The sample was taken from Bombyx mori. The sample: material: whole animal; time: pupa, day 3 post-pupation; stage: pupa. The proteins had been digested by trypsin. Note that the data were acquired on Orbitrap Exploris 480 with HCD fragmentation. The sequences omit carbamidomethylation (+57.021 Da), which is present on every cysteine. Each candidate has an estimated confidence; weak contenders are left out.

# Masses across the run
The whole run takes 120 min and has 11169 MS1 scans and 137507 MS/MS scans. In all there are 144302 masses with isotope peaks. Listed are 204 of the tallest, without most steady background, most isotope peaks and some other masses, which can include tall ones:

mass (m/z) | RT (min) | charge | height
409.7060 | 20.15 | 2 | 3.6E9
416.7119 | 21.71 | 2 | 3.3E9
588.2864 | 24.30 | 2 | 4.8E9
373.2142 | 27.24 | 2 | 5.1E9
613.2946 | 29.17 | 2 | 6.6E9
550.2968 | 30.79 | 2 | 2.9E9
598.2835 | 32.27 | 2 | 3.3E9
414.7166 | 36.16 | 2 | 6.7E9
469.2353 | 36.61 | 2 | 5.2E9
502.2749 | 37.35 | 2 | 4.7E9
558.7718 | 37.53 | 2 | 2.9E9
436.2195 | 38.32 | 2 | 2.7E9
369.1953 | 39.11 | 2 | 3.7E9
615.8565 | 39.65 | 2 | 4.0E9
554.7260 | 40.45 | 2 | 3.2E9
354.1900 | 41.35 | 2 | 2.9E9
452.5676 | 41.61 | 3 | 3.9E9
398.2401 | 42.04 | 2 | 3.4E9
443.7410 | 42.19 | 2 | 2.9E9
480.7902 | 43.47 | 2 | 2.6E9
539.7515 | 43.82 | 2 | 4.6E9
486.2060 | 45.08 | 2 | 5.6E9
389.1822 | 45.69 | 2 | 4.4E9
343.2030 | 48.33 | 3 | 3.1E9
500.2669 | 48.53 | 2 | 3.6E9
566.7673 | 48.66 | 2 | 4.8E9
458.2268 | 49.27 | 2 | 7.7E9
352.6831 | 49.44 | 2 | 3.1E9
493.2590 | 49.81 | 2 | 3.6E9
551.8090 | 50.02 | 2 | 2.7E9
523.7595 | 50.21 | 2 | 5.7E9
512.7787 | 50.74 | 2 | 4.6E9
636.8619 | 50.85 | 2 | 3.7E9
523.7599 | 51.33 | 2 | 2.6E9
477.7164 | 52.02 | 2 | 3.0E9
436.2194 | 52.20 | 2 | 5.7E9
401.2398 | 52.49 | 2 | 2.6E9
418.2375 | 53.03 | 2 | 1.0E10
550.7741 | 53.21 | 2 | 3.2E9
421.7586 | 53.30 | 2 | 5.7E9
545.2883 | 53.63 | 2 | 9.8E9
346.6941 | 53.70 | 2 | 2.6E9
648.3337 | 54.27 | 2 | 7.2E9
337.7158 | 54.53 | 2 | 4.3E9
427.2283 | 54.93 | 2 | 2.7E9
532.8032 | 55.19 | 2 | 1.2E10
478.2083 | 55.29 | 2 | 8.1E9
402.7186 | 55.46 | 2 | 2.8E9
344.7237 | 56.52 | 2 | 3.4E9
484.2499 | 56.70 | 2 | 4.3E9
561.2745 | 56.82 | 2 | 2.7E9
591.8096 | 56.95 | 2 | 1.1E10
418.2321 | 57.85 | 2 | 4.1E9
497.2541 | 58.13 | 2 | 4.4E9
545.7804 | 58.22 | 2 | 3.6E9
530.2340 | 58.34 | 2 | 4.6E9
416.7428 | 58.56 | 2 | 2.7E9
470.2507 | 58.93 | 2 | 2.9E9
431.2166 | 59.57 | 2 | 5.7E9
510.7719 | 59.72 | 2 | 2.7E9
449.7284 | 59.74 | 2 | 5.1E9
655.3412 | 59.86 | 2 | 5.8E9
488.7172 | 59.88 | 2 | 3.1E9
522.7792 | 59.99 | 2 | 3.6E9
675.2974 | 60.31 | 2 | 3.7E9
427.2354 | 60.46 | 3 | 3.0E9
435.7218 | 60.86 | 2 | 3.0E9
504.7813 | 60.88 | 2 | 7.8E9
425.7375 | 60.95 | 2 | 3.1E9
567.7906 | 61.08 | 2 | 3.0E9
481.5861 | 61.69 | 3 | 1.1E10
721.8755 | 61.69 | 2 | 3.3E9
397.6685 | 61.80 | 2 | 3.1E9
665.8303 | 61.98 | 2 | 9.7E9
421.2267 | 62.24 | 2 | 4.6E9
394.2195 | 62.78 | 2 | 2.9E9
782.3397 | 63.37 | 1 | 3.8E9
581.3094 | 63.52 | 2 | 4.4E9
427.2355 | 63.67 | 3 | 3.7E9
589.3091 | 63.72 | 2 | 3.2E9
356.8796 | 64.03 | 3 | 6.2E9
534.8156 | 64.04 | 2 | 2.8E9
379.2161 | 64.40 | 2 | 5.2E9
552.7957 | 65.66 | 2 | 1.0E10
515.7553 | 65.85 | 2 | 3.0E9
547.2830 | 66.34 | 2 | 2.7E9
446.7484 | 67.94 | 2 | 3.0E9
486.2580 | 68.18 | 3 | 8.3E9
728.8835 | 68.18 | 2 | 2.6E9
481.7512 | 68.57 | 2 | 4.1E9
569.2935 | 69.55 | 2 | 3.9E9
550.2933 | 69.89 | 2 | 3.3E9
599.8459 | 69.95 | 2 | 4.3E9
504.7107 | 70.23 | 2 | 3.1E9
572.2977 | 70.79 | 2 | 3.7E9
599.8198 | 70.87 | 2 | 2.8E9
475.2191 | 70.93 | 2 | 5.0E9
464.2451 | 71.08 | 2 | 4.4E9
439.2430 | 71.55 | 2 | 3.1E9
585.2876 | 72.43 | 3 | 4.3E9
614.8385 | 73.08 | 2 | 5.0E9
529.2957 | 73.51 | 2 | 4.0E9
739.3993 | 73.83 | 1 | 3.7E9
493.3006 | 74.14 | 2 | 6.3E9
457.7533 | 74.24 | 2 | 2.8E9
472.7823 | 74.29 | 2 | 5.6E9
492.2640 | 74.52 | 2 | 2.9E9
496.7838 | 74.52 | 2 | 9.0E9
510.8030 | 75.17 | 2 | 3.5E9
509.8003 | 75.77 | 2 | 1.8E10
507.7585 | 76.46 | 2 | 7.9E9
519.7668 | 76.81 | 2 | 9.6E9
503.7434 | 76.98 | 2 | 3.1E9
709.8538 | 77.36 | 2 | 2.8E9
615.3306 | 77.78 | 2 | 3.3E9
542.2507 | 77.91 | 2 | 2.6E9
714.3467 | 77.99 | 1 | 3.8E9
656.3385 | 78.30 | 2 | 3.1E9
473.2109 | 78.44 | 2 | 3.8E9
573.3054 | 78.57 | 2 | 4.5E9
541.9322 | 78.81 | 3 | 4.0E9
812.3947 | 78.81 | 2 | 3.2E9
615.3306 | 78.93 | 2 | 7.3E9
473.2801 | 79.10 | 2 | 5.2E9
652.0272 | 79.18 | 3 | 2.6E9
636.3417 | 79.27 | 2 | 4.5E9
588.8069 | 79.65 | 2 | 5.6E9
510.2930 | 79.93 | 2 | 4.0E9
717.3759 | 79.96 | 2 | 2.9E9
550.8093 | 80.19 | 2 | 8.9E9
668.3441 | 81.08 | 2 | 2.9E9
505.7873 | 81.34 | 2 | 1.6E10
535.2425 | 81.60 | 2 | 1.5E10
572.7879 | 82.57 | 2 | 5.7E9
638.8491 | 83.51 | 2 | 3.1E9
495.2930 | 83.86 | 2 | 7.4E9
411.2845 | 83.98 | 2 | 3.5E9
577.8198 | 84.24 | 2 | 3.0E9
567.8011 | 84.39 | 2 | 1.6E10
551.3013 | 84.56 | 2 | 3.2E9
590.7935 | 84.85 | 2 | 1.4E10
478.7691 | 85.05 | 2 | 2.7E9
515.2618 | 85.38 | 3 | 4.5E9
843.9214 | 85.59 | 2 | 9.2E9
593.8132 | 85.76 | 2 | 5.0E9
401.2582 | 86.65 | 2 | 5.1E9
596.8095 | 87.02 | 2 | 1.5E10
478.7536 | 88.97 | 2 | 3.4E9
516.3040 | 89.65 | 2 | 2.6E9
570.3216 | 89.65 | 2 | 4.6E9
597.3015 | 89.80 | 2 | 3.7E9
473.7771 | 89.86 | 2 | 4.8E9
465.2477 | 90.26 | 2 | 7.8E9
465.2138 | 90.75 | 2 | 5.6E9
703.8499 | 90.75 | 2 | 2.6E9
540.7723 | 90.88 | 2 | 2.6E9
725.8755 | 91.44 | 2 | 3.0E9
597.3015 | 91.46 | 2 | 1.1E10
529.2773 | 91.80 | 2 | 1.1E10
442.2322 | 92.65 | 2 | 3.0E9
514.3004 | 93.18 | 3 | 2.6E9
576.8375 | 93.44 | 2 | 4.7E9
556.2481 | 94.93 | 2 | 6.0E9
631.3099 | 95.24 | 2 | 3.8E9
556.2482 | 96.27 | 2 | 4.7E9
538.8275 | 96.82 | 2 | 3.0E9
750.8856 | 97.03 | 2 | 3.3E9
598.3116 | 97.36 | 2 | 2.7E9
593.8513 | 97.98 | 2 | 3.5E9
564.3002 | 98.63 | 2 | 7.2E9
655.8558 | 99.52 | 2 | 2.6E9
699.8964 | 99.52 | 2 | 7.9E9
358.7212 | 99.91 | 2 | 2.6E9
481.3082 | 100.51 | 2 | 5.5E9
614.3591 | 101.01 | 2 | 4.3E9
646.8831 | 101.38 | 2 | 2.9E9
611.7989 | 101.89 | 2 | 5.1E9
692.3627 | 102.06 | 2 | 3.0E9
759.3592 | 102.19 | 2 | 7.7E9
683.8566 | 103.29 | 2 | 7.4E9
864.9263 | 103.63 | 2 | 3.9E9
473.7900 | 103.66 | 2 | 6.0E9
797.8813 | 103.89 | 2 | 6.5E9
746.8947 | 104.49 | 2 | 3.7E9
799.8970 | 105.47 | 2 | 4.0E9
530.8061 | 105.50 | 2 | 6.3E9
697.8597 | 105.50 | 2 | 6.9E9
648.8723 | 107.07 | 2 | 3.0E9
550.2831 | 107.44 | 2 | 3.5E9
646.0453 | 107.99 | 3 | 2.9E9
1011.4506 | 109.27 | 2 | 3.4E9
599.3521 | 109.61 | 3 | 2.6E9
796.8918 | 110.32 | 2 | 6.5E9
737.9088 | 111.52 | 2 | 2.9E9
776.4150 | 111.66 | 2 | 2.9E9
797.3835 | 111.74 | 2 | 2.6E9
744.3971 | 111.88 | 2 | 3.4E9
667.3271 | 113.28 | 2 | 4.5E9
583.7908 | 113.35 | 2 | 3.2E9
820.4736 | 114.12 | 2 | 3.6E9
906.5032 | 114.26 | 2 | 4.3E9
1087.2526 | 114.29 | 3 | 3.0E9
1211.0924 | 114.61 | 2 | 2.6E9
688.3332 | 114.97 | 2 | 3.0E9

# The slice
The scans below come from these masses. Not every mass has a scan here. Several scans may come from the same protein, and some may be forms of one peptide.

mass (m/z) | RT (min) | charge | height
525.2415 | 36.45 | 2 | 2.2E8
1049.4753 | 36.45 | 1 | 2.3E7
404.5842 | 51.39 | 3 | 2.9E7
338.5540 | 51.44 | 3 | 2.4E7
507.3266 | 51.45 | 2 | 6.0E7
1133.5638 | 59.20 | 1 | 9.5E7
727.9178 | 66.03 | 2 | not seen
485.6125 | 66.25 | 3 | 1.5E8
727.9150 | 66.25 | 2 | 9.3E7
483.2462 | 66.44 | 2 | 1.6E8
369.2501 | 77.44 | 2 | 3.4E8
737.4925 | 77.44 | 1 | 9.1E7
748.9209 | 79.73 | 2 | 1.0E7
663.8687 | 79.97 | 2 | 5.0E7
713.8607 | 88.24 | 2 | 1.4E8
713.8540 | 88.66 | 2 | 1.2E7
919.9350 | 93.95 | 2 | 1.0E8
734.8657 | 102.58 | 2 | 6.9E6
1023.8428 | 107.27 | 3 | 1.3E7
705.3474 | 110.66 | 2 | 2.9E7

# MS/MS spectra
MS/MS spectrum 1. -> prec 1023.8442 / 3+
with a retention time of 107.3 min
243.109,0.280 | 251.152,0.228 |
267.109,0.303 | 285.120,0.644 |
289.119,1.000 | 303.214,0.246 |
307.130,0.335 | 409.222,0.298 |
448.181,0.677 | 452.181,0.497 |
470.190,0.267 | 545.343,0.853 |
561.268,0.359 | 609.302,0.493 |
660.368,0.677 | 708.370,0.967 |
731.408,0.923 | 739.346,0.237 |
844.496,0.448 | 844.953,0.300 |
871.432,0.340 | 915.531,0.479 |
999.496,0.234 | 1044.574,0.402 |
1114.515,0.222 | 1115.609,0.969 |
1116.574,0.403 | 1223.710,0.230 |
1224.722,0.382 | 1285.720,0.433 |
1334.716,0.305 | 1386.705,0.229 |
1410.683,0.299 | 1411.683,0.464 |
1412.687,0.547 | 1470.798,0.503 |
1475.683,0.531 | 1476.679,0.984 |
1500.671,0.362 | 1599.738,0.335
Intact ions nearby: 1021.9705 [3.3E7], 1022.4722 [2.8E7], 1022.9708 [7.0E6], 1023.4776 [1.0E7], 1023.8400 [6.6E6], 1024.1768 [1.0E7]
Identified fragments: [(243.109, "GQG internal"), (251.152, "b2"), (545.343, "y5"), (609.302, "b6"), (660.368, "y6"), (708.370, "b7"), (731.408, "y7"), (844.496, "y8"), (871.432, "b8"), (915.531, "y9"), (999.496, "b9"), (1044.574, "y10"), (1114.515, "b10"), (1115.609, "y11"), (1285.720, "y13"), (1470.798, "y15"), (1500.671, "b13"), (1599.738, "b14")]
Match: HIDTAAVYQDEEQVGQGIAEAIAN[Deamidated]GLVTR (prob. 0.99)
From: Aldo-keto reductase AKR2E4 (akr2e, H9JTG9)

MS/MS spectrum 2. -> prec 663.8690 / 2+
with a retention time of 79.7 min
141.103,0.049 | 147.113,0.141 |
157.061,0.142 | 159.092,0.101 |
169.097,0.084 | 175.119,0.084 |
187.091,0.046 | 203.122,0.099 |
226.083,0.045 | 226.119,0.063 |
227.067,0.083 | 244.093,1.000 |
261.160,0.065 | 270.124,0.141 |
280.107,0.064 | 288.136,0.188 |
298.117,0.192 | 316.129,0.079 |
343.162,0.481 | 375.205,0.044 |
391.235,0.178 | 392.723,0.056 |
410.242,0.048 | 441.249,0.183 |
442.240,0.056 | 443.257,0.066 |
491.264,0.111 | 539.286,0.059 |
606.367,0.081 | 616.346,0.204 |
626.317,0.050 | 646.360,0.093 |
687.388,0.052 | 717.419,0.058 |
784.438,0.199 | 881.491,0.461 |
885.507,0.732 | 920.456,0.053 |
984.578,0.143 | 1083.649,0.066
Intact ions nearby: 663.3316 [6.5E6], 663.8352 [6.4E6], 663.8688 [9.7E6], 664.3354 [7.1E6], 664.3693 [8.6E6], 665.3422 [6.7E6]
Identified fragments: [(141.103, "PA-28 internal"), (147.113, "y1"), (169.097, "PA internal"), (226.083, "b2-18"), (227.067, "b2-17"), (244.093, "b2"), (343.162, "b3"), (410.242, "PALQ internal"), (443.257, "y8^2"), (539.286, "b5"), (626.317, "PALQES internal"), (717.419, "y6"), (885.507, "y8"), (984.578, "y9"), (1083.649, "y10")]
Match: DQVVPALQESLK (prob. 0.99)
From: Aldo-keto reductase AKR2E4 (akr2e, H9JTG9)
Probable second peptide in the scan: EWEPPAPQPFK (2+, m/z 663.33): b2 316.129, y3 391.235, y5 616.346, y6 687.388, y7 784.438, y8 881.491

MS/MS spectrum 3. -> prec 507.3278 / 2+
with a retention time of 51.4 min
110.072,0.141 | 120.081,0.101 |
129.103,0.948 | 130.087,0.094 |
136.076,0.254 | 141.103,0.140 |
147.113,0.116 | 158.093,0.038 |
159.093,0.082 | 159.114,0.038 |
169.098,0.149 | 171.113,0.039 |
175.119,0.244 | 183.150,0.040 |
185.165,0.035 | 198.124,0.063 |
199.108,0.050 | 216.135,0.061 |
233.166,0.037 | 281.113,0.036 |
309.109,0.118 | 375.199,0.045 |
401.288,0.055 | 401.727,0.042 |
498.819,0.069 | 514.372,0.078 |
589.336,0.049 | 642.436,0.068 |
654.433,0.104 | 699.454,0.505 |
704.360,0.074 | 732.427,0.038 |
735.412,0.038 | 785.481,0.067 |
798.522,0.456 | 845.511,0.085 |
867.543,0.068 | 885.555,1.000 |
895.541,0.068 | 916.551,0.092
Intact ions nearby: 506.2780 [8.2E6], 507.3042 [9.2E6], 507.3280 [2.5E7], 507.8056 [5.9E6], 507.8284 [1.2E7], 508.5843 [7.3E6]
Identified fragments: [(158.093, "y1-17"), (175.119, "y1"), (198.124, "b2-18"), (199.108, "b2-17"), (216.135, "b2"), (401.288, "y3"), (498.819, "precursor-17^2"), (514.372, "y4"), (642.436, "y5"), (699.454, "y6"), (798.522, "y7"), (867.543, "y8-18"), (885.555, "y8")]
Match: KSVGQILLR (prob. 0.99)
From: Aldo-keto reductase AKR2E4 (akr2e, H9JTG9)

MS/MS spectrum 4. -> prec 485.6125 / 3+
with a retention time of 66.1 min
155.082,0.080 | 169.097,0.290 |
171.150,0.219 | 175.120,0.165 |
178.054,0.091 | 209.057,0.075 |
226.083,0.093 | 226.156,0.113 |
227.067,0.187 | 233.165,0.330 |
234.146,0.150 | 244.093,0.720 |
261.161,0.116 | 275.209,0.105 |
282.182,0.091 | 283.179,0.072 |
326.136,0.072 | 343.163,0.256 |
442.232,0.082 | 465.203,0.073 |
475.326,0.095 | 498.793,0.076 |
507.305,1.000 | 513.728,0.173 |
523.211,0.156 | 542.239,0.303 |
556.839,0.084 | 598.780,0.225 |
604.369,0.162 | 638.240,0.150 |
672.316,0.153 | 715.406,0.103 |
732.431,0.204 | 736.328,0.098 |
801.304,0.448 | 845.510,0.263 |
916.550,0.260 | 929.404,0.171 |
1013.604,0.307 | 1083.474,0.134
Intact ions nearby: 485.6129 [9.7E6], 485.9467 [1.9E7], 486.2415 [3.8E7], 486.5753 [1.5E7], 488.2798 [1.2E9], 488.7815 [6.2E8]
Relative to scan 2, the neutral mass is about 128.09 Da heavier. Recurring here: that scan's b2 and b3. Shifted by that mass, divided by the ion's charge: scan 2's y1 to 275.209 (y2 here), y6 to 845.510 (y7 here), y8 to 1013.604 (y9 here), y8^2 to 507.305 (y9^2 here).
Identified fragments: [(169.097, "PA internal"), (226.083, "b2-18"), (227.067, "b2-17"), (244.093, "b2"), (275.209, "y2"), (282.182, "PAL internal"), (326.136, "b3-17"), (343.163, "b3"), (442.232, "b4"), (475.326, "y4"), (498.793, "y9-17^2"), (507.305, "y9^2"), (556.839, "y10^2"), (604.369, "y5"), (715.406, "y6-17"), (732.431, "y6"), (845.510, "y7"), (916.550, "y8"), (1013.604, "y9")]
Match: DQVVPALQESLKK (prob. 0.99)
From: Aldo-keto reductase AKR2E4 (akr2e, H9JTG9)
Probable second peptide in the scan: IFLGPKYDCMGR (3+, m/z 486.24): y1 175.120, b2 261.161, y4 523.211, y5 638.240, y6 801.304, y7 929.404, y9 1083.474

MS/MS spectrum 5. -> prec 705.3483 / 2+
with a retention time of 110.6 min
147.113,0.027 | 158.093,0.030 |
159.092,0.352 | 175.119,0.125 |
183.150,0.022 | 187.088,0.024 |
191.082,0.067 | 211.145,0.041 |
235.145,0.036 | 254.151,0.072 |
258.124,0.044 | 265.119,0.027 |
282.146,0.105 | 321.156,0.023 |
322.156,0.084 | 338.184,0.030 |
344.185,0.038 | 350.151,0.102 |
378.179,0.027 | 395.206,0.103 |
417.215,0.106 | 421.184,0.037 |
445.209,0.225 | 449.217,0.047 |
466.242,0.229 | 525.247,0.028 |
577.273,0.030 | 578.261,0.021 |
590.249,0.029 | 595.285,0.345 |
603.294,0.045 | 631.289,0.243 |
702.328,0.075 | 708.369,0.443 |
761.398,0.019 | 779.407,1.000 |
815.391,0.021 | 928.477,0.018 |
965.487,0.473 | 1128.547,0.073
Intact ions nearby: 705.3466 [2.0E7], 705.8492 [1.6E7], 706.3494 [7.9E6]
Identified fragments: [(158.093, "y1-17"), (159.092, "imm(W)"), (175.119, "y1"), (254.151, "a3"), (258.124, "WA internal"), (265.119, "b3-17"), (282.146, "b3"), (321.156, "y2-17"), (322.156, "YW-28 internal"), (338.184, "y2"), (350.151, "YW internal"), (378.179, "y3-17"), (395.206, "y3"), (417.215, "a4"), (445.209, "b4"), (449.217, "y4-17"), (466.242, "y4"), (577.273, "y5-18"), (578.261, "y5-17"), (595.285, "y5"), (603.294, "a5"), (631.289, "b5"), (702.328, "b6"), (708.369, "y6"), (761.398, "y7-18"), (779.407, "y7"), (965.487, "y8"), (1128.547, "y9")]
Match: [Gln->pyro-Glu]-QAVYWAIEAGYR (prob. 0.99)
From: Aldo-keto reductase AKR2E4 (akr2e, H9JTG9)

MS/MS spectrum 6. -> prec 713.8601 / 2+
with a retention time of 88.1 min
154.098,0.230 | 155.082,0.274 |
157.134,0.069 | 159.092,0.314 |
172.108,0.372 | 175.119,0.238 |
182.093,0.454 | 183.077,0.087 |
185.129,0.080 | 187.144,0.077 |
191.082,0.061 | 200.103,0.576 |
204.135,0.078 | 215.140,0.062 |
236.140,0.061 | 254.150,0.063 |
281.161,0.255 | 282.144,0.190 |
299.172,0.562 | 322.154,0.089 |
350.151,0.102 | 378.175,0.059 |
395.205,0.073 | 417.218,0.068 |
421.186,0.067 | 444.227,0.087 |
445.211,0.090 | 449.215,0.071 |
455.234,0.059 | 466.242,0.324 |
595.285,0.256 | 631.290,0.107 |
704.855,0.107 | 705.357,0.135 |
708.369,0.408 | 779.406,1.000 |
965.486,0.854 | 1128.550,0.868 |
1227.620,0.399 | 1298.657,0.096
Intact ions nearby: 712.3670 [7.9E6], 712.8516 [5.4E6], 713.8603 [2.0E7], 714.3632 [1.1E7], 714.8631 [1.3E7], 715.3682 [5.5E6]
Relative to scan 5, the neutral mass is about 17.02 Da heavier. Recurring here: that scan's y1, y3, y4, y5, y6, y7, y8 and y9. Moved by the same mass: scan 5's b3 to 299.172.
Identified fragments: [(157.134, "AI-28 internal"), (159.092, "imm(W)"), (172.108, "a2"), (175.119, "y1"), (182.093, "b2-18"), (183.077, "b2-17"), (185.129, "AI internal"), (200.103, "b2"), (281.161, "b3-18"), (282.144, "b3-17"), (299.172, "b3"), (322.154, "YW-28 internal"), (350.151, "YW internal"), (378.175, "y3-17"), (395.205, "y3"), (421.186, "YWA internal"), (444.227, "b4-18"), (445.211, "b4-17"), (449.215, "y4-17"), (466.242, "y4"), (595.285, "y5"), (631.290, "b5-17"), (704.855, "precursor-18^2"), (705.357, "precursor-18^2 M+1"), (708.369, "y6"), (779.406, "y7"), (965.486, "y8"), (1128.550, "y9"), (1227.620, "y10"), (1298.657, "y11")]
Match: QAVYWAIEAGYR (prob. 0.99)
From: Aldo-keto reductase AKR2E4 (akr2e, H9JTG9)

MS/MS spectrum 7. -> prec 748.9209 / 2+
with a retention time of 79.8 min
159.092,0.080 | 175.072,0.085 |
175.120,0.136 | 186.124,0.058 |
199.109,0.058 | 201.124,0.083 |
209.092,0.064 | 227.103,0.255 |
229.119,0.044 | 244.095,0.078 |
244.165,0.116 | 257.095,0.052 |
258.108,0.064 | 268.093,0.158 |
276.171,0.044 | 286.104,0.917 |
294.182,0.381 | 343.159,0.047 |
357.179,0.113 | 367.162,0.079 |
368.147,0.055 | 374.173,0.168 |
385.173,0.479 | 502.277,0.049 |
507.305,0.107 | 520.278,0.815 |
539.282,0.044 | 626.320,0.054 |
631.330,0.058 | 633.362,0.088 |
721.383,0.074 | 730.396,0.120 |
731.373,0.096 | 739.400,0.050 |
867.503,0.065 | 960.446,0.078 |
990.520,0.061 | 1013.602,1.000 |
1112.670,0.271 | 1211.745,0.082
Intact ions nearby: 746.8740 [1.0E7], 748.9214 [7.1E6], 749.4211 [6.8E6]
Identified fragments: none
Match: no peptide assigned

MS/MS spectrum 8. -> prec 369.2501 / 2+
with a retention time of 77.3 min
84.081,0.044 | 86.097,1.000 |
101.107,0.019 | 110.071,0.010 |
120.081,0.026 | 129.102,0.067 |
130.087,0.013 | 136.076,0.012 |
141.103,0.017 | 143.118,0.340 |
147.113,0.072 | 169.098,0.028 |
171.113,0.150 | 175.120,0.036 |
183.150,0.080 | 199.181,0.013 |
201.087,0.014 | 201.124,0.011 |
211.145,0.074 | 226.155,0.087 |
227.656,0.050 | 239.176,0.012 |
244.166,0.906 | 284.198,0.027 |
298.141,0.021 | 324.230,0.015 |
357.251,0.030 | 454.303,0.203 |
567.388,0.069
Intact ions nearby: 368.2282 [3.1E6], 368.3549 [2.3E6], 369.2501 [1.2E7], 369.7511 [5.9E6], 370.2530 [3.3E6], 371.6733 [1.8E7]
Identified fragments: [(84.081, "imm(K-17)"), (86.097, "imm(L/I)"), (101.107, "imm(K)"), (129.102, "y1-18"), (130.087, "y1-17"), (143.118, "a2"), (147.113, "y1"), (171.113, "b2"), (183.150, "IP-28 internal"), (211.145, "IP internal"), (226.155, "y2-18"), (227.656, "y4^2"), (244.166, "y2"), (284.198, "b3"), (324.230, "LIP internal"), (357.251, "y3"), (454.303, "y4"), (567.388, "y5")]
Match: GLIPIPK (prob. 0.95)
From: Aldo-keto reductase AKR2E4 (akr2e, H9JTG9)

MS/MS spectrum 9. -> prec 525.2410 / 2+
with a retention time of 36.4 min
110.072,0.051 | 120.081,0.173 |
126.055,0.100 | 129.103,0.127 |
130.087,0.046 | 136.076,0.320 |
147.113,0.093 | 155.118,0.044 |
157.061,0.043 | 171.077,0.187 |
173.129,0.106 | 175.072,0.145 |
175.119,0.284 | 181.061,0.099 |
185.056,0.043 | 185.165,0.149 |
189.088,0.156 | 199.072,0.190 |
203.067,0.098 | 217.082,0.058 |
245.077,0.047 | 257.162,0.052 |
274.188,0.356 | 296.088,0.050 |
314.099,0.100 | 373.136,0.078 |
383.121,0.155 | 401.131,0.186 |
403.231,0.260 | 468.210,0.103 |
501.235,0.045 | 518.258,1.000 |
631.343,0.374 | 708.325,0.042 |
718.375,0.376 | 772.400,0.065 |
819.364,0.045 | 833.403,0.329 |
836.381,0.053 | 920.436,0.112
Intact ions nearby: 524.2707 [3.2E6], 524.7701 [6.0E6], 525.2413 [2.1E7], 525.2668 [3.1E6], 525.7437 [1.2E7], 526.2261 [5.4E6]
Identified fragments: [(175.072, "SD-28 internal"), (175.119, "y1"), (185.056, "SD-18 internal"), (189.088, "a2"), (199.072, "b2-18"), (203.067, "SD internal"), (217.082, "b2"), (245.077, "DE internal"), (257.162, "y2-17"), (274.188, "y2"), (314.099, "b3-18"), (401.131, "b4-18"), (403.231, "y3"), (501.235, "y4-17"), (518.258, "y4"), (631.343, "y5"), (718.375, "y6"), (833.403, "y7"), (920.436, "y8")]
Match: ESDSIDEVR (prob. 0.99)
From: Aldo-keto reductase AKR2E4 (akr2e, H9JTG9)

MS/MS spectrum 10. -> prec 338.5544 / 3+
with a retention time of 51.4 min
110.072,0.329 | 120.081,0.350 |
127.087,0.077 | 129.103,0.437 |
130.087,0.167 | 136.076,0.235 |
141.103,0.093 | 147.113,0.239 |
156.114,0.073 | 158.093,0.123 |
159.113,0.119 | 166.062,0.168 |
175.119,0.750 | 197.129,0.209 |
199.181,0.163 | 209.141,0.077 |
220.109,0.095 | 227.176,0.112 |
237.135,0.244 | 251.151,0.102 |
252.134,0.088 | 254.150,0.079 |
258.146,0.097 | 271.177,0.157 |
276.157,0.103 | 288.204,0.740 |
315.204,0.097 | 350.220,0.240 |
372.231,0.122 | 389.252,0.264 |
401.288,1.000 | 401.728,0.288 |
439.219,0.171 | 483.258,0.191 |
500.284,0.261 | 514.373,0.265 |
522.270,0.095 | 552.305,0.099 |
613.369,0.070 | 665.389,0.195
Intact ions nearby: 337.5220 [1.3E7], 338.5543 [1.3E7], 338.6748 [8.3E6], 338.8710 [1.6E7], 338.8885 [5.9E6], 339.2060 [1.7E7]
The same neutral mass as scan 3, in a different charge state and at about the same time. Recurring here: scan 3's y1, y3 and y4.
Identified fragments: [(158.093, "y1-17"), (175.119, "y1"), (199.181, "IL-28 internal"), (227.176, "IL internal"), (271.177, "y2-17"), (288.204, "y2"), (315.204, "b3"), (401.288, "y3"), (483.258, "b5-17"), (500.284, "b5"), (514.373, "y4"), (613.369, "b6")]
Match: KSVGQILLR (prob. 0.99)
From: Aldo-keto reductase AKR2E4 (akr2e, H9JTG9)
Probable second peptide in the scan: IVHLIYEK (3+, m/z 338.87): y1 147.113, y2 276.157, b3 350.220, y3 439.219, y4 552.305, y5 665.389

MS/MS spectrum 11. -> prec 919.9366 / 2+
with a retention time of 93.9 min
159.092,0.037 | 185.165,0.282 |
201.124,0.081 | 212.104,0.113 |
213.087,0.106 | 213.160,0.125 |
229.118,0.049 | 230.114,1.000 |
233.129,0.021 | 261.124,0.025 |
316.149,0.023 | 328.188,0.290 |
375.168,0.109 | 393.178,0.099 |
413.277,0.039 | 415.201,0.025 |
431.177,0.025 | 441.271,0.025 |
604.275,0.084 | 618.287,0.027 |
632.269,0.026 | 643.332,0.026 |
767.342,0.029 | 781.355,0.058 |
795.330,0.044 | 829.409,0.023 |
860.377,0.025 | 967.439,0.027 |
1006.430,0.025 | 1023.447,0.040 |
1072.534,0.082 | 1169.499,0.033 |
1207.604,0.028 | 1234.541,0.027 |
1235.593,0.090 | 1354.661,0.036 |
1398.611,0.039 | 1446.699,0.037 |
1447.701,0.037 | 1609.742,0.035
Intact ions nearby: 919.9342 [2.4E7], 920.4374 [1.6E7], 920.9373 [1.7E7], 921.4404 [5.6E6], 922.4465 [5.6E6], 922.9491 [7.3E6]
Identified fragments: [(159.092, "imm(W)"), (185.165, "a2"), (201.124, "IS internal"), (212.104, "y2-18"), (213.087, "y2-17"), (213.160, "b2"), (229.118, "ID internal"), (230.114, "y2"), (233.129, "YP-28 internal"), (261.124, "YP internal"), (316.149, "DIS internal"), (328.188, "b3"), (375.168, "y3-18"), (393.178, "y3"), (413.277, "a4"), (431.177, "DISD internal"), (441.271, "b4"), (604.275, "y5"), (643.332, "b6"), (767.342, "y6"), (829.409, "b7"), (1072.534, "b9"), (1207.604, "a10"), (1235.593, "b10"), (1398.611, "y11"), (1446.699, "b12"), (1447.701, "b12 M+1"), (1609.742, "b13")]
Match: VIDISDWKDYPNYPN (prob. 0.99)
From: Aldo-keto reductase AKR2E4 (akr2e, H9JTG9)

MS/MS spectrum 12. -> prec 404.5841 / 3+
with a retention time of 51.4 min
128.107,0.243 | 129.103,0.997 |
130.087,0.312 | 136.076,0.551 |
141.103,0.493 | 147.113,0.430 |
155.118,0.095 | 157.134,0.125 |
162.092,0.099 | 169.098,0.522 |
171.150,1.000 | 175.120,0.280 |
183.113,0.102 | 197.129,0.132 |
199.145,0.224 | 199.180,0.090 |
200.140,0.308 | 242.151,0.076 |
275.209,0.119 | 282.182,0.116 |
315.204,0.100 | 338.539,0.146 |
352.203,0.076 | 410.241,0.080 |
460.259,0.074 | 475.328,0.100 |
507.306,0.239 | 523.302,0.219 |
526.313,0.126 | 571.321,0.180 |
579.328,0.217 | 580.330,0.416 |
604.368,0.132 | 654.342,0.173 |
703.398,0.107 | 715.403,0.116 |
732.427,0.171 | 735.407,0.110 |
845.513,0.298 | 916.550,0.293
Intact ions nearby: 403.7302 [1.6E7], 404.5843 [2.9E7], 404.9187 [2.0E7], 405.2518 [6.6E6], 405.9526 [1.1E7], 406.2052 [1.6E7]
Against scan 4, this peptide measures about 243.09 Da lighter. Recurring here: scan 4's y2, y4, y5, y6, y7, y8 and y9^2. Moved by the same mass: that scan's b4 to 199.145 (b2 here).
Identified fragments: [(129.103, "y1-18"), (130.087, "y1-17"), (147.113, "y1"), (171.150, "a2"), (199.145, "b2"), (275.209, "y2"), (282.182, "PAL internal"), (338.539, "y9^3"), (410.241, "PALQ internal"), (475.328, "y4"), (507.306, "y9^2"), (604.368, "y5"), (715.403, "y6-17"), (732.427, "y6"), (845.513, "y7"), (916.550, "y8")]
Match: VVPALQESLKK (prob. 0.99)
From: Aldo-keto reductase AKR2E4 (akr2e, H9JTG9)

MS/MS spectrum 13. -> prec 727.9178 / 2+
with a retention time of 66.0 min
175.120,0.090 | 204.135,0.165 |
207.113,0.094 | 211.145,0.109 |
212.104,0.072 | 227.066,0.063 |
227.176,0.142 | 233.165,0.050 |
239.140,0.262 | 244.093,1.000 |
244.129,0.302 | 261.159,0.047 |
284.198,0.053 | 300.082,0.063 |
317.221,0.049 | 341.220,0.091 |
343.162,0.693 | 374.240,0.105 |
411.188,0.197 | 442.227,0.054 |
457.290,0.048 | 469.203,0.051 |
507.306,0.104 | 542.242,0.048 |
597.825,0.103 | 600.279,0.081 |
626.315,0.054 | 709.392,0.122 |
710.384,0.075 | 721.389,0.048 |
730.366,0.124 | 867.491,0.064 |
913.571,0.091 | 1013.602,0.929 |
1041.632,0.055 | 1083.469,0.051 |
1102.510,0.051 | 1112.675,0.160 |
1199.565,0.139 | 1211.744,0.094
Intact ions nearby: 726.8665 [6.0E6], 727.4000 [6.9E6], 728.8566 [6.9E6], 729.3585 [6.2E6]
Same neutral mass as scan 4, at another charge and at about the same time. The peaks in common include that scan's b2, b3, b4, y9 and y9^2.
Identified fragments: [(227.066, "b2-17"), (244.093, "b2"), (343.162, "b3"), (442.227, "b4"), (507.306, "y9^2"), (626.315, "PALQES internal"), (1013.602, "y9"), (1112.675, "y10"), (1211.744, "y11")]
Match: DQVVPALQESLKK (prob. 0.90)
From: Aldo-keto reductase AKR2E4 (akr2e, H9JTG9)

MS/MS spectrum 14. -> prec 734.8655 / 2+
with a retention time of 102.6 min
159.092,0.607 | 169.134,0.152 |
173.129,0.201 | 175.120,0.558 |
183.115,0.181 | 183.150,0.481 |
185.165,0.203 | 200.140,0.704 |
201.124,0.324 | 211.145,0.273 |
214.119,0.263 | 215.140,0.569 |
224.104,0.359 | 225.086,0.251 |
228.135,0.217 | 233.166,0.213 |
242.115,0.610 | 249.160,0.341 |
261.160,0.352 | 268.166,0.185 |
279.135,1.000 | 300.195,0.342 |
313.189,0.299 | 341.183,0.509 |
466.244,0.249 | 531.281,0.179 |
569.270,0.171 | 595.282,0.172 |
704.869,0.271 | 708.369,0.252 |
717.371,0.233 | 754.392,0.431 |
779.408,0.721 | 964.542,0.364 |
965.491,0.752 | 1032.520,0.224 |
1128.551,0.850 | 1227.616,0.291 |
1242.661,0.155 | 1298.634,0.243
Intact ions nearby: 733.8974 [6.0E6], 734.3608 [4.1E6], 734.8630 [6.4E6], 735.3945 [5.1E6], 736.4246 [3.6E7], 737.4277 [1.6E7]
Against scan 6, the neutral mass is about 42.01 Da heavier. Recurring here: that scan's y1, y4, y5, y6, y7, y8, y9 and y10. Moved by the same mass: that scan's b2 to 242.115, b3 to 341.183.
Identified fragments: [(159.092, "imm(W)"), (175.120, "y1"), (214.119, "a2"), (224.104, "b2-18"), (225.086, "b2-17"), (242.115, "b2"), (313.189, "a3"), (341.183, "b3"), (466.244, "y4"), (595.282, "y5"), (708.369, "y6"), (779.408, "y7"), (965.491, "y8"), (1128.551, "y9"), (1227.616, "y10")]
Match: [Acetyl]-QAVYWAIEAGYR (prob. 0.75)
From: Aldo-keto reductase AKR2E4 (akr2e, H9JTG9), if the peptide is right

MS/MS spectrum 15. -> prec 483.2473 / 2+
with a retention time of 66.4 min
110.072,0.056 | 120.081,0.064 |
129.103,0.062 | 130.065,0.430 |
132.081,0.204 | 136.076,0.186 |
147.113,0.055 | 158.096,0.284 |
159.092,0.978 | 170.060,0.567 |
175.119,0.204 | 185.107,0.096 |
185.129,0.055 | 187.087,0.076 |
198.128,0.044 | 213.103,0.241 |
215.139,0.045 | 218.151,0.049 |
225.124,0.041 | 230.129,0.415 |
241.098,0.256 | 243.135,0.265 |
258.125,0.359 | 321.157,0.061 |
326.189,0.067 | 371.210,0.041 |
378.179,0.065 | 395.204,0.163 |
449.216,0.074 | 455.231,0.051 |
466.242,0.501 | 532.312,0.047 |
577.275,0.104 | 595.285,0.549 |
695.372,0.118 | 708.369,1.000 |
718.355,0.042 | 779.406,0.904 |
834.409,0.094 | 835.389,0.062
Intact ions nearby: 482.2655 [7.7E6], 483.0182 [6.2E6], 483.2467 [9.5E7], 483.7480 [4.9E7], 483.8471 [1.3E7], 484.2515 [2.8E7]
Against scan 6, this peptide measures about 461.23 Da lighter. The peaks in common include that scan's y1, y3, y4, y5, y6 and y7.
Identified fragments: [(136.076, "imm(Y)"), (159.092, "imm(W)"), (175.119, "y1"), (185.129, "AI internal"), (215.139, "IE-28 internal"), (225.124, "IE-18 internal"), (230.129, "a2"), (243.135, "IE internal"), (258.125, "b2"), (321.157, "y2-17"), (371.210, "b3"), (378.179, "y3-17"), (395.204, "y3"), (449.216, "y4-17"), (466.242, "y4"), (577.275, "y5-18"), (595.285, "y5"), (708.369, "y6"), (779.406, "y7")]
Match: WAIEAGYR (prob. 0.70); WALEAGYR (prob. 0.30)
The I/L forms fit the peaks equally well.
From: Aldo-keto reductase AKR2E4 (akr2e, H9JTG9)

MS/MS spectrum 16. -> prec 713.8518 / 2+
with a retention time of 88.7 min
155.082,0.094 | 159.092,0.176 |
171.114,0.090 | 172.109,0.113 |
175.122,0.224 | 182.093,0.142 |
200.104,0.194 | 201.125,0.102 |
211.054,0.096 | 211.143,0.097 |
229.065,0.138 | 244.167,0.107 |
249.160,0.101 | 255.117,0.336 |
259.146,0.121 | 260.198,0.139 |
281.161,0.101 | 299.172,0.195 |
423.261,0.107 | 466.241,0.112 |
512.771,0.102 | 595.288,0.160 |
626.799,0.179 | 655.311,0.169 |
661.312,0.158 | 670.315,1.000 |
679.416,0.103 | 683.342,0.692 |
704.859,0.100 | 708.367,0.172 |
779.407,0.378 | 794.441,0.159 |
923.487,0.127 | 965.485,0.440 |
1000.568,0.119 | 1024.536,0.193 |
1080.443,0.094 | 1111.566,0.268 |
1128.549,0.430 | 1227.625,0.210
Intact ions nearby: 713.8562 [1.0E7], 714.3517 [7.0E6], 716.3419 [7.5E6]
Same precursor as scan 6. Recurring here: scan 6's y1, y4, y5, y6, y7, y8, y9 and y10.
Identified fragments: [(159.092, "imm(W)"), (172.109, "a2"), (175.122, "y1"), (182.093, "b2-18"), (200.104, "b2"), (281.161, "b3-18"), (299.172, "b3"), (466.241, "y4"), (595.288, "y5"), (704.859, "precursor-18^2"), (708.367, "y6"), (779.407, "y7"), (965.485, "y8"), (1128.549, "y9"), (1227.625, "y10")]
Match: QAVYWAIEAGYR (prob. 0.90)
From: Aldo-keto reductase AKR2E4 (akr2e, H9JTG9)

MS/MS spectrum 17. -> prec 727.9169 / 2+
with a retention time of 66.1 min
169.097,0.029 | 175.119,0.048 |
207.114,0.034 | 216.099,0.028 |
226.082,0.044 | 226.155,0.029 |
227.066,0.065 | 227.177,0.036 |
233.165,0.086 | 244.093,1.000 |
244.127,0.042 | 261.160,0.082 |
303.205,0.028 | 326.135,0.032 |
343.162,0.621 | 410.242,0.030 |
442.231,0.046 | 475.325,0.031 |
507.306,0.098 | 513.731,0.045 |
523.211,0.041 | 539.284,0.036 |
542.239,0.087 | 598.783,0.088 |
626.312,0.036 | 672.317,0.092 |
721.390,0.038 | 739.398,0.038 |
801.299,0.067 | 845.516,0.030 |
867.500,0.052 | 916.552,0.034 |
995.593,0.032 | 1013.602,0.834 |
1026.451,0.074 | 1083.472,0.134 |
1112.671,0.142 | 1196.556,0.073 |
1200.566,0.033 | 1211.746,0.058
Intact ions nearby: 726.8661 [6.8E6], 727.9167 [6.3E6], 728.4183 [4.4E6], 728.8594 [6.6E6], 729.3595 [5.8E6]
Same precursor as scan 13 and at about the same time. The peaks in common include that scan's b2, b3, b4, y9, y9^2, y10 and y11.
Identified fragments: [(169.097, "PA internal"), (216.099, "a2"), (226.082, "b2-18"), (227.066, "b2-17"), (244.093, "b2"), (326.135, "b3-17"), (343.162, "b3"), (410.242, "PALQ internal"), (442.231, "b4"), (475.325, "y4"), (507.306, "y9^2"), (539.284, "b5"), (626.312, "PALQES internal"), (845.516, "y7"), (916.552, "y8"), (995.593, "y9-18"), (1013.602, "y9"), (1112.671, "y10"), (1211.746, "y11")]
Match: DQVVPALQESLKK (prob. 0.99)
From: Aldo-keto reductase AKR2E4 (akr2e, H9JTG9)
Probable second peptide in the scan: IFLGPKYDCMGR (2+, m/z 728.86): y1 175.119, b2 261.160, y4 523.211, y6 801.299, y8 1026.451, y9 1083.472, y10 1196.556

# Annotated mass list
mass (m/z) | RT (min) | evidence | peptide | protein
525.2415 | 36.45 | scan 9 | ESDSIDEVR | akr2e
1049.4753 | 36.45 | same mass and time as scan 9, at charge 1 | ESDSIDEVR | akr2e
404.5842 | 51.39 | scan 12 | VVPALQESLKK | akr2e
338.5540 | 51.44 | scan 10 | KSVGQILLR | akr2e
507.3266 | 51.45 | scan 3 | KSVGQILLR | akr2e
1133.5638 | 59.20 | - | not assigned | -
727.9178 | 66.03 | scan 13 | DQVVPALQESLKK | akr2e
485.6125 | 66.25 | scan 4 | DQVVPALQESLKK | akr2e
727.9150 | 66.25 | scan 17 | DQVVPALQESLKK | akr2e
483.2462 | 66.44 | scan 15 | WAIEAGYR (I or L uncertain) | akr2e
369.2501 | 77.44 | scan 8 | GLIPIPK | akr2e
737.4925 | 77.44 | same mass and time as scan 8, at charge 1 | GLIPIPK | akr2e
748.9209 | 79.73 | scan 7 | not assigned | -
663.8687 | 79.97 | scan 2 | DQVVPALQESLK | akr2e
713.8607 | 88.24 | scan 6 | QAVYWAIEAGYR | akr2e
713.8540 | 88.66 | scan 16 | QAVYWAIEAGYR | akr2e
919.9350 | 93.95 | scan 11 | VIDISDWKDYPNYPN | akr2e
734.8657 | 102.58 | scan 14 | [Acetyl]-QAVYWAIEAGYR (uncertain) | akr2e, if the peptide is right
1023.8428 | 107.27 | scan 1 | HIDTAAVYQDEEQVGQGIAEAIAN[Deamidated]GLVTR | akr2e
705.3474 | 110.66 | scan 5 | [Gln->pyro-Glu]-QAVYWAIEAGYR | akr2e

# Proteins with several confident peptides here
- Scans 1, 2, 3, 4, 5, 6, 8, 9, 10, 11, 12, 13, 15, 16 and 17: 10 peptides of Aldo-keto reductase AKR2E4 (akr2e, H9JTG9). These scans cover residues 30-79, 96-108, 239-247, 253-259 and 294-308 of its 308 residues. Scan 14 may belong here too.